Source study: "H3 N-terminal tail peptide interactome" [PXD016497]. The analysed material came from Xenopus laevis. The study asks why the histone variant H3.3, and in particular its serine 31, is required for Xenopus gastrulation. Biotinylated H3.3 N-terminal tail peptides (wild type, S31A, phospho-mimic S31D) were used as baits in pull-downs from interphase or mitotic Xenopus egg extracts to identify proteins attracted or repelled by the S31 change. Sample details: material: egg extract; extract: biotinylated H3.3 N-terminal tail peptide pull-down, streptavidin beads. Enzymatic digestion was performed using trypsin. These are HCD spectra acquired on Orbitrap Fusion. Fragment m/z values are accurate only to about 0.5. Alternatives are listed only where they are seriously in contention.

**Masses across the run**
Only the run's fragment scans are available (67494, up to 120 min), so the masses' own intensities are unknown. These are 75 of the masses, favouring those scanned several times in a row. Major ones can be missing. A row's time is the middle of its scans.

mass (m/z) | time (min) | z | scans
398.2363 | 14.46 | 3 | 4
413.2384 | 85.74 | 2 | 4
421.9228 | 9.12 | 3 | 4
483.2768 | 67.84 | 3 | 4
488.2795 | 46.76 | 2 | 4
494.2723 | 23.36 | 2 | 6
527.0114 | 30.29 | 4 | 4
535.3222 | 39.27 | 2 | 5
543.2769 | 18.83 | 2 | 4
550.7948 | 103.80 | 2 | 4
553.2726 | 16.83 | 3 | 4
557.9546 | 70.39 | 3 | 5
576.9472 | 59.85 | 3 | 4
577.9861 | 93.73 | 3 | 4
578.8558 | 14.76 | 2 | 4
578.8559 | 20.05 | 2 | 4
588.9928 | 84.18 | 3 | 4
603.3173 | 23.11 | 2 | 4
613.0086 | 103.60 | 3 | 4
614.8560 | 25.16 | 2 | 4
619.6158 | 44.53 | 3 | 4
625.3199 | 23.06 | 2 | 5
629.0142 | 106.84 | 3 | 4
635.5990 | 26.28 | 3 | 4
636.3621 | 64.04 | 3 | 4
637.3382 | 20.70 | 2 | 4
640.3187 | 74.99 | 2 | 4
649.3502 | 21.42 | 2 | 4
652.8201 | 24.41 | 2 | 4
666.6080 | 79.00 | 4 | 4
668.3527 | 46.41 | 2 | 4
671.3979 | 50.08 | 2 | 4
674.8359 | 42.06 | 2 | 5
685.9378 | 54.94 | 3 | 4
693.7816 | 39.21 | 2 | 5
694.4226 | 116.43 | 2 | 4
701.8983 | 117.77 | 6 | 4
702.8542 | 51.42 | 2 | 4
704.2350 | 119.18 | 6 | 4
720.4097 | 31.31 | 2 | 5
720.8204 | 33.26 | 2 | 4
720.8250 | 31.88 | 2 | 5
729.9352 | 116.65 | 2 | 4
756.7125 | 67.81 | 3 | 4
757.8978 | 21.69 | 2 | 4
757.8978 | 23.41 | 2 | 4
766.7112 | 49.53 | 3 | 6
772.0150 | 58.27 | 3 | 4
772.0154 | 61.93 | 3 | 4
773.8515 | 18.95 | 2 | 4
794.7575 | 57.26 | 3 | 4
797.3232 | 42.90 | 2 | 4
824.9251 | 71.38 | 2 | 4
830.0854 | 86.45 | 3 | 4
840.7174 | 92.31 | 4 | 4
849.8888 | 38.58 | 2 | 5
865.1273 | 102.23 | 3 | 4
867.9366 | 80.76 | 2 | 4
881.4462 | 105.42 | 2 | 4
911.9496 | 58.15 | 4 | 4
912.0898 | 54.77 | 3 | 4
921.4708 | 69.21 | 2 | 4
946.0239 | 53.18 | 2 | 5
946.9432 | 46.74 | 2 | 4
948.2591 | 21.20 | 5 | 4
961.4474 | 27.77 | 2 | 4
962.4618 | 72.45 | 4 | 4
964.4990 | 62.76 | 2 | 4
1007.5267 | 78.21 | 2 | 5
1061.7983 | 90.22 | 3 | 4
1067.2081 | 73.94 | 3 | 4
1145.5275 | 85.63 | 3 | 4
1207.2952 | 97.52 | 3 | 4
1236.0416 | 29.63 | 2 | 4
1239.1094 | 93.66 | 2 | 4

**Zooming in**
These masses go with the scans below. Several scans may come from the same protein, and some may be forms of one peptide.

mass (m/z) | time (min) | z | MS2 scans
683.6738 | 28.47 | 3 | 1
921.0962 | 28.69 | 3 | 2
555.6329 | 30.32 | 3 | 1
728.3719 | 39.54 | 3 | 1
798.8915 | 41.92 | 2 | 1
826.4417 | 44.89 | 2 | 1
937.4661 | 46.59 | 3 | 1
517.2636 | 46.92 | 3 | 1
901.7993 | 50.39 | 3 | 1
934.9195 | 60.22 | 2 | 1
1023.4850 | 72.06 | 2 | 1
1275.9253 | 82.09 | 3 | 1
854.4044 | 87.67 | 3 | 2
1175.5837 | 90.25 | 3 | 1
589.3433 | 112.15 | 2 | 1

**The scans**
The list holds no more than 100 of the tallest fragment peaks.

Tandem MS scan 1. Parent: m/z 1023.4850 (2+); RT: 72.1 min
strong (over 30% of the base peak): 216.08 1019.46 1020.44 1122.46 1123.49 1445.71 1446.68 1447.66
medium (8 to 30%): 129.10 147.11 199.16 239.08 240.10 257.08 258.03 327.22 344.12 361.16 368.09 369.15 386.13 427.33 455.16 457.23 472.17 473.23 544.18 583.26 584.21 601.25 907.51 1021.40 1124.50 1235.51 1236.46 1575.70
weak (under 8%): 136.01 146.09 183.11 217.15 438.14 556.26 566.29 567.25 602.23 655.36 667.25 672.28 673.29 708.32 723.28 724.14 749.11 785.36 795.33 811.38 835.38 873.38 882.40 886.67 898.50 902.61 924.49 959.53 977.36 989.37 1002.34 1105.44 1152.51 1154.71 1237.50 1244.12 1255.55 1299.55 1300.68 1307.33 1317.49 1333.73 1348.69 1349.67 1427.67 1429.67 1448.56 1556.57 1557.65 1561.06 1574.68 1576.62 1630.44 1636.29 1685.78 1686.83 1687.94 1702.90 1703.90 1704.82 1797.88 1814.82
Annotation: 129.10 -> y1-H2O; 136.01 -> imm(Y); 147.11 -> y1; 199.16 -> b2-NH3; 216.08 -> b2; 327.22 -> b3-NH3; 344.12 -> b3; 455.16 -> b4-NH3; 457.23 -> y3; 472.17 -> b4; 544.18 -> y4; 583.26 -> b5-H2O; 601.25 -> b5; 602.23 -> b5 isotope; 655.36 -> y5-NH3; 672.28 -> y5; 673.29 -> y5 isotope; 723.28 -> y12++; 811.38 -> b7; 835.38 -> y6; 924.49 -> b8; 1002.34 -> y8-NH3; 1019.46 -> y8; 1020.44 -> y8 isotope; 1105.44 -> y9-NH3; 1122.46 -> y9; 1235.51 -> y10; 1236.46 -> y10 isotope; 1348.69 -> y11; 1349.67 -> y11 isotope; 1427.67 -> y12-H2O; 1445.71 -> y12; 1557.65 -> y13-NH3; 1574.68 -> y13; 1685.78 -> y14-NH3; 1686.83 -> y14-NH3 isotope; 1702.90 -> y14; 1703.90 -> y14 isotope
Hits:
1. SQQQEPLLCPSYQSYFK (confidence 0.99)

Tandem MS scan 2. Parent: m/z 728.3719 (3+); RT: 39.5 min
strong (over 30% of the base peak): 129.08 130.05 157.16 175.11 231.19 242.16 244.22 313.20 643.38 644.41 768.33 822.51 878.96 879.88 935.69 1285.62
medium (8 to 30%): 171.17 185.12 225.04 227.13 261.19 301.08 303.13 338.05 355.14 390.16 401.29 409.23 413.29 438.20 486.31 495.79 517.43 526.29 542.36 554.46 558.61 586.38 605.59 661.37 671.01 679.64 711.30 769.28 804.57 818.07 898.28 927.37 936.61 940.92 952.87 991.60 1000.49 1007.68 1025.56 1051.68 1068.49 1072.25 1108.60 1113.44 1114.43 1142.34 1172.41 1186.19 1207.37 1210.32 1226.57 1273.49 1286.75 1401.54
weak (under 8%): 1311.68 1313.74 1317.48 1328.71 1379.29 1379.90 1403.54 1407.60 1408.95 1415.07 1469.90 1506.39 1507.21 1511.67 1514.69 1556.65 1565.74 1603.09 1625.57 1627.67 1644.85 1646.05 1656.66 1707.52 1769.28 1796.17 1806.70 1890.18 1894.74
Annotation: 157.16 -> a2; 175.11 -> y1; 185.12 -> b2; 313.20 -> b3; 409.23 -> b4-NH3; 542.36 -> y4; 643.38 -> y10++; 768.33 -> y6; 769.28 -> y6 isotope; 822.51 -> y13++; 878.96 -> y14++; 935.69 -> y15++; 1025.56 -> y8; 1285.62 -> y10; 1286.75 -> y10 isotope; 1511.67 -> b13; 1514.69 -> y12
Hits:
1. AIQLIENDPYEKPEHVMR at M+1 (confidence 0.99)
From: Tyrosine-protein phosphatase non-receptor type 23 (ptpn23.L, A0A1L8FUR5)

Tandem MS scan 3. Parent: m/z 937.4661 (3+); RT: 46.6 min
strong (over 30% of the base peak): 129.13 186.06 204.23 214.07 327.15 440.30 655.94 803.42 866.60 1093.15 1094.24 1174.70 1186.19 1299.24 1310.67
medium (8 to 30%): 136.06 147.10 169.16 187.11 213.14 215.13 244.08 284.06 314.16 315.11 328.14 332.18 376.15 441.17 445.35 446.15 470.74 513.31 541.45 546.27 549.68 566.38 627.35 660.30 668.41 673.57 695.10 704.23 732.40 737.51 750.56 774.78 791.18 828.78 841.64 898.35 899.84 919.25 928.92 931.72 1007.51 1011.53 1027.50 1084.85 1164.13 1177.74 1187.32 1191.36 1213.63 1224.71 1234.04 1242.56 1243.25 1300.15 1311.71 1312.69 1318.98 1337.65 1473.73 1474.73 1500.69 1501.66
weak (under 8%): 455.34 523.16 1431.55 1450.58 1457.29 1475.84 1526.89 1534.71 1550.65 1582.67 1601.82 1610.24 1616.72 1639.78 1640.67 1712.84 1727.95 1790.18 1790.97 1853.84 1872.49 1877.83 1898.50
Annotation: 129.13 -> y1-H2O; 136.06 -> imm(Y); 147.10 -> y1; 186.06 -> a2 or y2-H2O; 204.23 -> y2; 214.07 -> b2; 315.11 -> y3-NH3; 327.15 -> b3; 332.18 -> y3; 440.30 -> b4; 441.17 -> b4 isotope; 445.35 -> y4; 470.74 -> y9++; 546.27 -> y5; 627.35 -> y6-H2O; 655.94 -> y13++; 732.40 -> y7; 737.51 -> y14++; 791.18 -> y22+++ or b14-NH3++; 803.42 -> y8; 828.78 -> y23+++; 866.60 -> y24+++; 899.84 -> y25+++; 931.72 -> parent-H2O+++; 1007.51 -> y19++; 1027.50 -> y10; 1093.15 -> y21++; 1174.70 -> b22-H2O++; 1186.19 -> y22++; 1213.63 -> y12; 1242.56 -> y23++; 1299.24 -> y24++; 1310.67 -> y13; 1311.71 -> y13 isotope; 1337.65 -> b12; 1473.73 -> y14; 1474.73 -> y14 isotope; 1500.69 -> b13; 1501.66 -> b13 isotope; 1601.82 -> y15; 1712.84 -> b15; 1853.84 -> b17-NH3
Hits:
1. NVIIWGNHSSTQYPDASHASVTLQGK (confidence 0.99)
From: Malate dehydrogenase, cytoplasmic (mdh1, Q6PAB3)

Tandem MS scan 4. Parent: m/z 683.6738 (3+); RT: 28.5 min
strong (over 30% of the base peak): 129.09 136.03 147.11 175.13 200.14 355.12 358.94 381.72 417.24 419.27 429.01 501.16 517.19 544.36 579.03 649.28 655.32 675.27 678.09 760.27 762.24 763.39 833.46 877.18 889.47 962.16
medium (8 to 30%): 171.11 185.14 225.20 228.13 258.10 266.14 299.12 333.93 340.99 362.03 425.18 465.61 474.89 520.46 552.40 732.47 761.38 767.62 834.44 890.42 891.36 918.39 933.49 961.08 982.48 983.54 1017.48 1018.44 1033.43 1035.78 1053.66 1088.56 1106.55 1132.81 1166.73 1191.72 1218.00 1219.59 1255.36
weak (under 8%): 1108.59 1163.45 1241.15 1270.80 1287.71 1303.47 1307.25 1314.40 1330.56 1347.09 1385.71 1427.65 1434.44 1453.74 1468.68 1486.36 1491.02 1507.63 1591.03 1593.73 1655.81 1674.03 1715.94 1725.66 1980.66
Annotation: 129.09 -> a1 or y1-H2O; 147.11 -> y1; 258.10 -> y2-H2O; 381.72 -> b6++; 417.24 -> b7++; 419.27 -> b3; 517.19 -> b9++; 544.36 -> y14+++; 649.28 -> b5; 760.27 -> y6; 761.38 -> y6 isotope; 762.24 -> b6; 763.39 -> b6 isotope; 833.46 -> b7; 834.44 -> b7 isotope; 889.47 -> y7; 890.42 -> y7 isotope; 933.49 -> a8; 1017.48 -> y8; 1088.56 -> y9; 1287.71 -> y11
Hits:
1. RFDTELAQAQEEAQREK (confidence 0.99)
From: Unconventional myosin-XVIIIa (myo18a.L, A0A8J1M7K6)

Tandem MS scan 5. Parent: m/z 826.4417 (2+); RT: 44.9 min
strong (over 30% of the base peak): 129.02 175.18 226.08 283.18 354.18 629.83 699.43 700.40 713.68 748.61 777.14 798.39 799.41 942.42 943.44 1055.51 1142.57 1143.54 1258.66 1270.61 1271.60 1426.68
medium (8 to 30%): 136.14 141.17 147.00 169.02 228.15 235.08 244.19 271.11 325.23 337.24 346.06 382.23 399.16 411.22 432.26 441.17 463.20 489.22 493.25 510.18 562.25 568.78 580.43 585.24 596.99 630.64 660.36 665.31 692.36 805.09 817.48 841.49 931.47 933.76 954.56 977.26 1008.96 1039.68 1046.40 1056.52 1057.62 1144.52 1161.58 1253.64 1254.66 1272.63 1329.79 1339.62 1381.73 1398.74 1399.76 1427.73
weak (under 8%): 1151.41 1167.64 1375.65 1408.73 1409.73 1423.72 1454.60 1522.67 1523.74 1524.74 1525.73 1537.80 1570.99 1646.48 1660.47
Annotation: 129.02 -> a2; 175.18 -> y1; 226.08 -> a3; 271.11 -> y2-NH3; 354.18 -> a4; 382.23 -> b4; 432.26 -> y4; 489.22 -> y5; 493.25 -> b5-NH3; 510.18 -> b5; 585.24 -> y6-NH3; 692.36 -> b7-H2O; 699.43 -> y7; 700.40 -> y7 isotope; 748.61 -> y14++; 777.14 -> y15++; 817.48 -> parent-H2O++; 942.42 -> y9; 943.44 -> y9 isotope; 1055.51 -> y10; 1056.52 -> y10 isotope; 1142.57 -> y11; 1143.54 -> y11 isotope; 1253.64 -> y12-NH3; 1270.61 -> y12; 1271.60 -> y12 isotope; 1381.73 -> y13-NH3; 1398.74 -> y13
Hits:
1. VGPQQSINEPLGSGLR (confidence 0.99)
From: Ras-related protein Rab-2B (rab2b.L, A0A974E232)

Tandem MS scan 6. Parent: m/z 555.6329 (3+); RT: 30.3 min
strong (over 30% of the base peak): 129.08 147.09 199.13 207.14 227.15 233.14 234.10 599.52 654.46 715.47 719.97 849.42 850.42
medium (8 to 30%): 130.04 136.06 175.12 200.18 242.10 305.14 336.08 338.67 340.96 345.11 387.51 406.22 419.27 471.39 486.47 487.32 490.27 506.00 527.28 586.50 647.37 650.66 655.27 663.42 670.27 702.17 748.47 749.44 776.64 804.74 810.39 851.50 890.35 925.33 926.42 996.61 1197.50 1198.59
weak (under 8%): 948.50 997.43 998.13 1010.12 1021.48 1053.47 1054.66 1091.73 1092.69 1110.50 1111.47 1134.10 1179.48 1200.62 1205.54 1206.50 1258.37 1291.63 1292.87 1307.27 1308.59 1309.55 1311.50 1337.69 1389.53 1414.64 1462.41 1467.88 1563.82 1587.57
Annotation: 129.08 -> y1-H2O; 136.06 -> imm(Y); 147.09 -> y1; 199.13 -> a2; 227.15 -> b2; 305.14 -> y3; 419.27 -> y4; 527.28 -> y9++ or a5; 599.52 -> y11++; 654.46 -> y12-H2O++; 663.42 -> y12++; 719.97 -> y13++; 776.64 -> y14++; 810.39 -> y7; 925.33 -> y8; 1053.47 -> y9; 1110.50 -> y10; 1111.47 -> y10 isotope; 1179.48 -> y11-H2O; 1197.50 -> y11; 1198.59 -> y11 isotope; 1308.59 -> y12-NH3; 1309.55 -> y12-NH3 isotope
Hits:
1. IILQSGKDDYINASK (confidence 0.98)
From: Tyrosine-protein phosphatase non-receptor type 23 (ptpn23.L, A0A1L8FUR5)

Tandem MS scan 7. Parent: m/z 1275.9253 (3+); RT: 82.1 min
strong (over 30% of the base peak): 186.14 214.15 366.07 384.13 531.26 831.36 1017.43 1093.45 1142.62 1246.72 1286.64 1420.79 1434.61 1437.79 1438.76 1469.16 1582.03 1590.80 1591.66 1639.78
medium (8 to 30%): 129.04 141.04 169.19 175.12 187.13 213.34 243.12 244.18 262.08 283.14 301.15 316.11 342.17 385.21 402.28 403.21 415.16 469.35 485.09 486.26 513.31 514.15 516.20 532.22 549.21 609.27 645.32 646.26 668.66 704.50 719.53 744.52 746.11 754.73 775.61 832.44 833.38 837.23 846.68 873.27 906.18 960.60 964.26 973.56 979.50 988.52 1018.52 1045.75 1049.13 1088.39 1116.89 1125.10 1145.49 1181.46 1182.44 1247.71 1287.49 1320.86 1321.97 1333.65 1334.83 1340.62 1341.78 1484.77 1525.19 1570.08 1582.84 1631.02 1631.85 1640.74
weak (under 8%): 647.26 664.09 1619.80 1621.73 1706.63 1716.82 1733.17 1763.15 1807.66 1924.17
Annotation: 175.12 -> y1; 186.14 -> a2; 214.15 -> b2; 283.14 -> b3-H2O; 301.15 -> b3; 384.13 -> b4-H2O; 385.21 -> b4-H2O isotope; 402.28 -> b4; 516.20 -> y4; 531.26 -> b5-H2O; 549.21 -> b5; 645.32 -> y5; 744.52 -> y6; 831.36 -> y7; 832.44 -> y7 isotope; 873.27 -> b8-NH3; 979.50 -> y17-H2O++ or y25+++; 988.52 -> y17++; 1017.43 -> y8; 1018.52 -> y8 isotope; 1088.39 -> b10; 1093.45 -> y28+++; 1116.89 -> y19++; 1142.62 -> y29+++; 1145.49 -> y9; 1181.46 -> y20++; 1246.72 -> y10; 1247.71 -> y10 isotope; 1286.64 -> y22++; 1320.86 -> y23-H3PO4++; 1333.65 -> y11; 1334.83 -> y11 isotope; 1434.61 -> y12; 1469.16 -> y25++; 1590.80 -> y27++; 1619.80 -> y14; 1716.82 -> y15-NH3; 1763.15 -> y30++; 1807.66 -> y32-H3PO4++
Hits:
1. NVSTFPDEPTS[+79.9663]PLQEKNQNGQTSTQWSVEEIVR (confidence 0.95)
From: Importin subunit alpha (kpna2.L, Q7ZYI0)

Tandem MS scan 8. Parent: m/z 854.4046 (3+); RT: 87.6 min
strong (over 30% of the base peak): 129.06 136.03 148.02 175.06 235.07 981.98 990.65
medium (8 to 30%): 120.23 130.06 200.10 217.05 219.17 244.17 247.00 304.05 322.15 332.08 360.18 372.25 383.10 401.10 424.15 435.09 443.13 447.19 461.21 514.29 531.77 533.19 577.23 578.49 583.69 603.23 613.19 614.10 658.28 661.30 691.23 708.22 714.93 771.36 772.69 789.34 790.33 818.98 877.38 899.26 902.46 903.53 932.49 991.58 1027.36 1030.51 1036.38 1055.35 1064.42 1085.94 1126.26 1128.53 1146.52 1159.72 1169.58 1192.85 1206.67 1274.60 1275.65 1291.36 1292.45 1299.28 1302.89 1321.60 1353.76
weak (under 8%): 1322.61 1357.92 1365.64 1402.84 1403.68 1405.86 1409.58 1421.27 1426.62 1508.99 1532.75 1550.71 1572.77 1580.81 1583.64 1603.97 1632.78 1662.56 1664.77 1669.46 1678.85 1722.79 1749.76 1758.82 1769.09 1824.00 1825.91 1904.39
Annotation: 148.02 -> y1; 217.05 -> y2-H2O; 235.07 -> y2; 247.00 -> b2; 304.05 -> y3-H2O; 322.15 -> y3; 332.08 -> a3; 360.18 -> b3; 435.09 -> y4; 461.21 -> b4; 514.29 -> b5-H2O; 771.36 -> b7-H2O; 772.69 -> y20+++; 789.34 -> b7; 902.46 -> b8; 990.65 -> b17++; 1030.51 -> y9 or b9; 1064.42 -> b18++; 1128.53 -> b10-NH3; 1206.67 -> y21-H2O++; 1274.60 -> b11; 1402.84 -> b12; 1632.78 -> b14
Hits:
1. MDITAKELQDEKETAFEFLSSE (confidence 0.99)
From: Malate dehydrogenase, cytoplasmic (mdh1, Q6PAB3)

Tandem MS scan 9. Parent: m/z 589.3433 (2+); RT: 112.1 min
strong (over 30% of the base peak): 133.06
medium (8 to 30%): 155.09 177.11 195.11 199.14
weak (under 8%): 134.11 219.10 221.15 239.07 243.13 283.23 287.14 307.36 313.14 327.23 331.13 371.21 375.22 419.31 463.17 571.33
Annotation: -
Hits: not identified

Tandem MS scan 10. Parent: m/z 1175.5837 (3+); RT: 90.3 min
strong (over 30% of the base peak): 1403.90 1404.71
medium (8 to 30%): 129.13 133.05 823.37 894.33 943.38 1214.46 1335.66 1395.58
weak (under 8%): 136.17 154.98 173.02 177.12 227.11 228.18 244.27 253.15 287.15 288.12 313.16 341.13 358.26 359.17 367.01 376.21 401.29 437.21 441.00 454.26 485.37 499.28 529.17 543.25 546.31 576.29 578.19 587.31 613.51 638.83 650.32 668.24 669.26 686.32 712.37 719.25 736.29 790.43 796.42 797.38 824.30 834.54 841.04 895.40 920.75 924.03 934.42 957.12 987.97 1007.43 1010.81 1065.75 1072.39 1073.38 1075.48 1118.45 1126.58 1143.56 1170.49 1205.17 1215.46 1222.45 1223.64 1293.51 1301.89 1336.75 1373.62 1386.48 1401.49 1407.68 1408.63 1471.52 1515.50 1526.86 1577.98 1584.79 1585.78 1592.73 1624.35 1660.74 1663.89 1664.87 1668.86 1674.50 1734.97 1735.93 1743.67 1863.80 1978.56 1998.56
Annotation: 129.13 -> y1-H2O; 358.26 -> y3-H2O; 359.17 -> y3-NH3; 376.21 -> y3; 546.31 -> a5; 578.19 -> y5; 668.24 -> y13++; 719.25 -> y7-NH3; 736.29 -> y7; 823.37 -> y8; 824.30 -> y8 isotope; 894.33 -> y9; 895.40 -> y9 isotope; 1007.43 -> y10; 1126.58 -> y21++; 1222.45 -> y12; 1335.66 -> y13; 1336.75 -> y13 isotope; 1592.73 -> y15; 1663.89 -> y16; 1664.87 -> y16 isotope; 1863.80 -> y18
Hits:
1. LVTFLAHSDCSPIQFEAAWALTNIASGTSDQTK at M+2 (confidence 0.90)
From: a variant or close relative of Importin subunit alpha (kpna2.L, Q7ZYI0)

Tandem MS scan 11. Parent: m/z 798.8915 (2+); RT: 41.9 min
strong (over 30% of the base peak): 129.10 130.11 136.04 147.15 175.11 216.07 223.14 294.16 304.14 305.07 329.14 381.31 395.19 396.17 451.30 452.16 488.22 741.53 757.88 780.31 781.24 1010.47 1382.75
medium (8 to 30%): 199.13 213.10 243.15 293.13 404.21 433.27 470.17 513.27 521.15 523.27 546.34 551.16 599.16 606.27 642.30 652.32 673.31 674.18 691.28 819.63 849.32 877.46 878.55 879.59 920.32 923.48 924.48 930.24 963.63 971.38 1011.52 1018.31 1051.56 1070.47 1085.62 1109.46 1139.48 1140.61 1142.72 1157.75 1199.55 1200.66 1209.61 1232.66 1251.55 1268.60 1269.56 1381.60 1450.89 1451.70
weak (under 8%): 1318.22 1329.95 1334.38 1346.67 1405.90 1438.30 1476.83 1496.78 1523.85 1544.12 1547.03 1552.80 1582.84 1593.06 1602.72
Annotation: 129.10 -> y1-H2O; 147.15 -> y1; 199.13 -> b2-NH3; 216.07 -> b2; 329.14 -> b3; 546.34 -> y6; 691.28 -> y13++; 923.48 -> y9; 1010.47 -> y10; 1011.52 -> y10 isotope; 1051.56 -> b9; 1139.48 -> y11; 1140.61 -> y11 isotope; 1209.61 -> b11; 1251.55 -> y12-NH3; 1268.60 -> y12; 1269.56 -> y12 isotope; 1381.60 -> y13
Hits:
1. SQLEESEFTSAAAVK (confidence 0.99)
From: Unconventional myosin-XVIIIa (myo18a.L, A0A8J1M7K6)

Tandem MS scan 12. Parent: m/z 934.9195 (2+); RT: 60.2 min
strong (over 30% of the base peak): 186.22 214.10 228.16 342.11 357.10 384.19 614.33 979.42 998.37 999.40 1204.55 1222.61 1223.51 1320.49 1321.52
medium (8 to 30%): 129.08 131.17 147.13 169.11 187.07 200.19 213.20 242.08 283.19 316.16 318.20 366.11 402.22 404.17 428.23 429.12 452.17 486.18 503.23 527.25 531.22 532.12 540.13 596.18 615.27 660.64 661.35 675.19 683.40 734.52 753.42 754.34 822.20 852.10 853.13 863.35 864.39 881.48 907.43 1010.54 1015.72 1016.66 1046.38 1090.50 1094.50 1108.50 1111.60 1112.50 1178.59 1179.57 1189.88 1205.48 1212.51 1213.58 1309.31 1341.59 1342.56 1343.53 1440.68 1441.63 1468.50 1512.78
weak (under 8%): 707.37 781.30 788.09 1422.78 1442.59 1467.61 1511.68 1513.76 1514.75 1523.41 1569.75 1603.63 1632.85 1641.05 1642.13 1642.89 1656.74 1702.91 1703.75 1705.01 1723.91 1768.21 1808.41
Annotation: 129.08 -> y1-H2O; 147.13 -> y1; 186.22 -> a2; 214.10 -> b2; 283.19 -> b3-H2O; 384.19 -> b4-H2O; 402.22 -> b4; 404.17 -> y3; 531.22 -> b5-H2O; 614.33 -> y5; 615.27 -> y5 isotope; 683.40 -> y6-H3PO4; 734.52 -> y12++; 781.30 -> y6; 881.48 -> y8-H3PO4; 979.42 -> y8; 1010.54 -> y9-H3PO4; 1090.50 -> y9-H2O; 1108.50 -> y9; 1222.61 -> y11-H3PO4; 1223.51 -> y10; 1320.49 -> y11; 1321.52 -> y11 isotope; 1467.61 -> y12; 1656.74 -> y15-H3PO4
Hits:
1. NVSTFPDEPTS[+79.9663]PLQEK (confidence 0.98)
From: Importin subunit alpha (kpna2.L, Q7ZYI0)

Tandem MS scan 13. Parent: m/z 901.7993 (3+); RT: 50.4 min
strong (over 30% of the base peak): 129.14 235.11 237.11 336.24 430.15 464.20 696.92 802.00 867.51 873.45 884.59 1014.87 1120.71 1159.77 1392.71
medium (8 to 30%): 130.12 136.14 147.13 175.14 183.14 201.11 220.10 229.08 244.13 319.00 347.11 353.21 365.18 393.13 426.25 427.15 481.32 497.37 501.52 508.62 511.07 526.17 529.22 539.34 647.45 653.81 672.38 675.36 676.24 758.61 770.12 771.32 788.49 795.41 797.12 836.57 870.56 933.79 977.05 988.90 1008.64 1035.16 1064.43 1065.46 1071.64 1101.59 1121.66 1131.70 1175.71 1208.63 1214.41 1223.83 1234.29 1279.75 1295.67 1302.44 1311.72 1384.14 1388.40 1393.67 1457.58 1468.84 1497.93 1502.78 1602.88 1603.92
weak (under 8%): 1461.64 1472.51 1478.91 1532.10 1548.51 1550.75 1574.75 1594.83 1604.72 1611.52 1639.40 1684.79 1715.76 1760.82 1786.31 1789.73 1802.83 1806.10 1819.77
Annotation: 136.14 -> imm(Y); 175.14 -> y1; 237.11 -> b2; 336.24 -> b3; 464.20 -> b4; 497.37 -> y4; 647.45 -> b12-H2O++ or a6; 675.36 -> b6; 696.92 -> y13++; 802.00 -> y15++ or b15++; 867.51 -> y8; 873.45 -> a8; 1014.87 -> y19++; 1101.59 -> y10 or b10; 1120.71 -> y21++; 1175.71 -> y22-H2O++; 1234.29 -> y23++; 1295.67 -> y12; 1311.72 -> b12; 1392.71 -> y13; 1393.67 -> y13 isotope; 1602.88 -> y15 or b15; 1684.79 -> y16-NH3; 1802.83 -> y17
Hits:
1. VHVQPNPETVPIPHGYAPAAMPQPR (confidence 0.99)
From: Tyrosine-protein phosphatase non-receptor type 23 (ptpn23.L, A0A1L8FUR5)

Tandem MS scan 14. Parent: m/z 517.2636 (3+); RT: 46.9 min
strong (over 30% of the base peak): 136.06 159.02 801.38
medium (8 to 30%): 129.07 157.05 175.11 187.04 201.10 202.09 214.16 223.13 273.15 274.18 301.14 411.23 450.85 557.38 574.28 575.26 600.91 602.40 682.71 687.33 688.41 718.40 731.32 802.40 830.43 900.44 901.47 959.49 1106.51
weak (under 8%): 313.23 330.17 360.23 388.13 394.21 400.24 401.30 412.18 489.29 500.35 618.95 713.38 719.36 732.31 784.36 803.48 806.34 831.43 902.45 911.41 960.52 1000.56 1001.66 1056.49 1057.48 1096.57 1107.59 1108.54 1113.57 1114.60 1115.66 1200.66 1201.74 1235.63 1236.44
Annotation: 136.06 -> imm(Y); 157.05 -> y1-H2O; 159.02 -> a2; 175.11 -> y1; 187.04 -> b2; 274.18 -> y2; 301.14 -> y7+++; 394.21 -> y3-NH3; 411.23 -> y3; 450.85 -> y7++; 500.35 -> y8++; 557.38 -> y10++; 574.28 -> y4; 575.26 -> y4 isotope; 600.91 -> y11++; 682.71 -> y12++; 687.33 -> y5; 731.32 -> b8-H2O; 732.31 -> b8-H2O isotope; 784.36 -> y6-NH3; 801.38 -> y6; 802.40 -> y6 isotope; 900.44 -> y7; 901.47 -> y7 isotope; 1056.49 -> y9; 1113.57 -> y10; 1200.66 -> y11; 1201.74 -> y11 isotope
Hits:
1. DAYSGGVVNLYHVR (confidence 0.99)
From: Proteasome subunit beta (psmb5.L, A0A1L8HYU0)

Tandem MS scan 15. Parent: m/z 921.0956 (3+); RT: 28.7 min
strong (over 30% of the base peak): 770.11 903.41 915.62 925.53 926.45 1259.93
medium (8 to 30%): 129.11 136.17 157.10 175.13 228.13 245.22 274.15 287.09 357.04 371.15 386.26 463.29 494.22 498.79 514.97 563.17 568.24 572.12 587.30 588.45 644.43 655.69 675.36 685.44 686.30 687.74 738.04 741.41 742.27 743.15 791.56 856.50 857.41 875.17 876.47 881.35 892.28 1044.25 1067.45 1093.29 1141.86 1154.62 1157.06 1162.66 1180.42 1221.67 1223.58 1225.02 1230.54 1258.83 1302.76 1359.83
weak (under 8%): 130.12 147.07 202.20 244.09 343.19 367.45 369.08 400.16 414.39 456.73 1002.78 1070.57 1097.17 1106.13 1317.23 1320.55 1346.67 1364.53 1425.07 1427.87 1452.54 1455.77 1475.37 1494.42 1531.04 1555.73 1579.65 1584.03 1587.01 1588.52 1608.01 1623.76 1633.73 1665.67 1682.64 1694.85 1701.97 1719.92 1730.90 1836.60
Annotation: 157.10 -> y1-H2O; 175.13 -> y1; 202.20 -> y3++; 274.15 -> y2; 371.15 -> y6++; 386.26 -> y3-NH3; 463.29 -> y8++; 498.79 -> y9++; 644.43 -> y5; 675.36 -> b6; 741.41 -> y6; 742.27 -> y6 isotope; 743.15 -> y14++; 791.56 -> y15++; 876.47 -> y17-H2O++; 892.28 -> y25+++; 925.53 -> y8; 926.45 -> y8 isotope; 1044.25 -> y20++; 1067.45 -> y10; 1154.62 -> y11; 1180.42 -> b11; 1364.53 -> b13; 1694.85 -> b16
Hits:
1. SKDESQSETSTPSENSAAPSPQIEVR (confidence 0.98)
From: Unconventional myosin-XVIIIa (myo18a.L, A0A8J1M7K6)

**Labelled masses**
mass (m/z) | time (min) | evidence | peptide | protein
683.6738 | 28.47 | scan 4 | RFDTELAQAQEEAQREK | myo18a.L
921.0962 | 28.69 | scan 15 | SKDESQSETSTPSENSAAPSPQIEVR | myo18a.L
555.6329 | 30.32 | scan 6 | IILQSGKDDYINASK | ptpn23.L
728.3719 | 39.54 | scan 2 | AIQLIENDPYEKPEHVMR at M+1 | ptpn23.L
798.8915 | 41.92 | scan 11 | SQLEESEFTSAAAVK | myo18a.L
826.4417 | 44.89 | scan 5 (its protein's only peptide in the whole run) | VGPQQSINEPLGSGLR | rab2b.L (rests on one peptide)
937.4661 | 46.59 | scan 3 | NVIIWGNHSSTQYPDASHASVTLQGK | mdh1
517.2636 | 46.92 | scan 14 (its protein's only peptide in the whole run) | DAYSGGVVNLYHVR | psmb5.L (rests on one peptide)
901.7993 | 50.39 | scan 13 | VHVQPNPETVPIPHGYAPAAMPQPR | ptpn23.L
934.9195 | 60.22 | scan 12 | NVSTFPDEPTS[+79.9663]PLQEK | kpna2.L
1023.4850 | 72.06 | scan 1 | SQQQEPLLCPSYQSYFK | -
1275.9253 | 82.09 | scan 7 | NVSTFPDEPTS[+79.9663]PLQEKNQNGQTSTQWSVEEIVR | kpna2.L
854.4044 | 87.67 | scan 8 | MDITAKELQDEKETAFEFLSSE | mdh1
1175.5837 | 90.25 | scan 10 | LVTFLAHSDCSPIQFEAAWALTNIASGTSDQTK at M+2 | a variant or close relative of kpna2.L
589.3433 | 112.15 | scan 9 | unassigned | -

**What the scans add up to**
- Scans 2, 6 and 13: 3 peptides of Tyrosine-protein phosphatase non-receptor type 23 (ptpn23.L, A0A1L8FUR5). These scans cover residues 898-922, 1413-1430 and 1499-1513 of its 1940 residues.
- Scans 3 and 8: 2 peptides of Malate dehydrogenase, cytoplasmic (mdh1, Q6PAB3). These scans cover residues 180-205 and 313-334 of its 334 residues.
- Scans 4, 11 and 15: 3 peptides of Unconventional myosin-XVIIIa (myo18a.L, A0A8J1M7K6). These scans cover residues 146-171, 1555-1571 and 1783-1797 of its 2563 residues.
- Scans 7, 10 and 12: 3 peptides of Importin subunit alpha (kpna2.L, Q7ZYI0) or of its close relatives.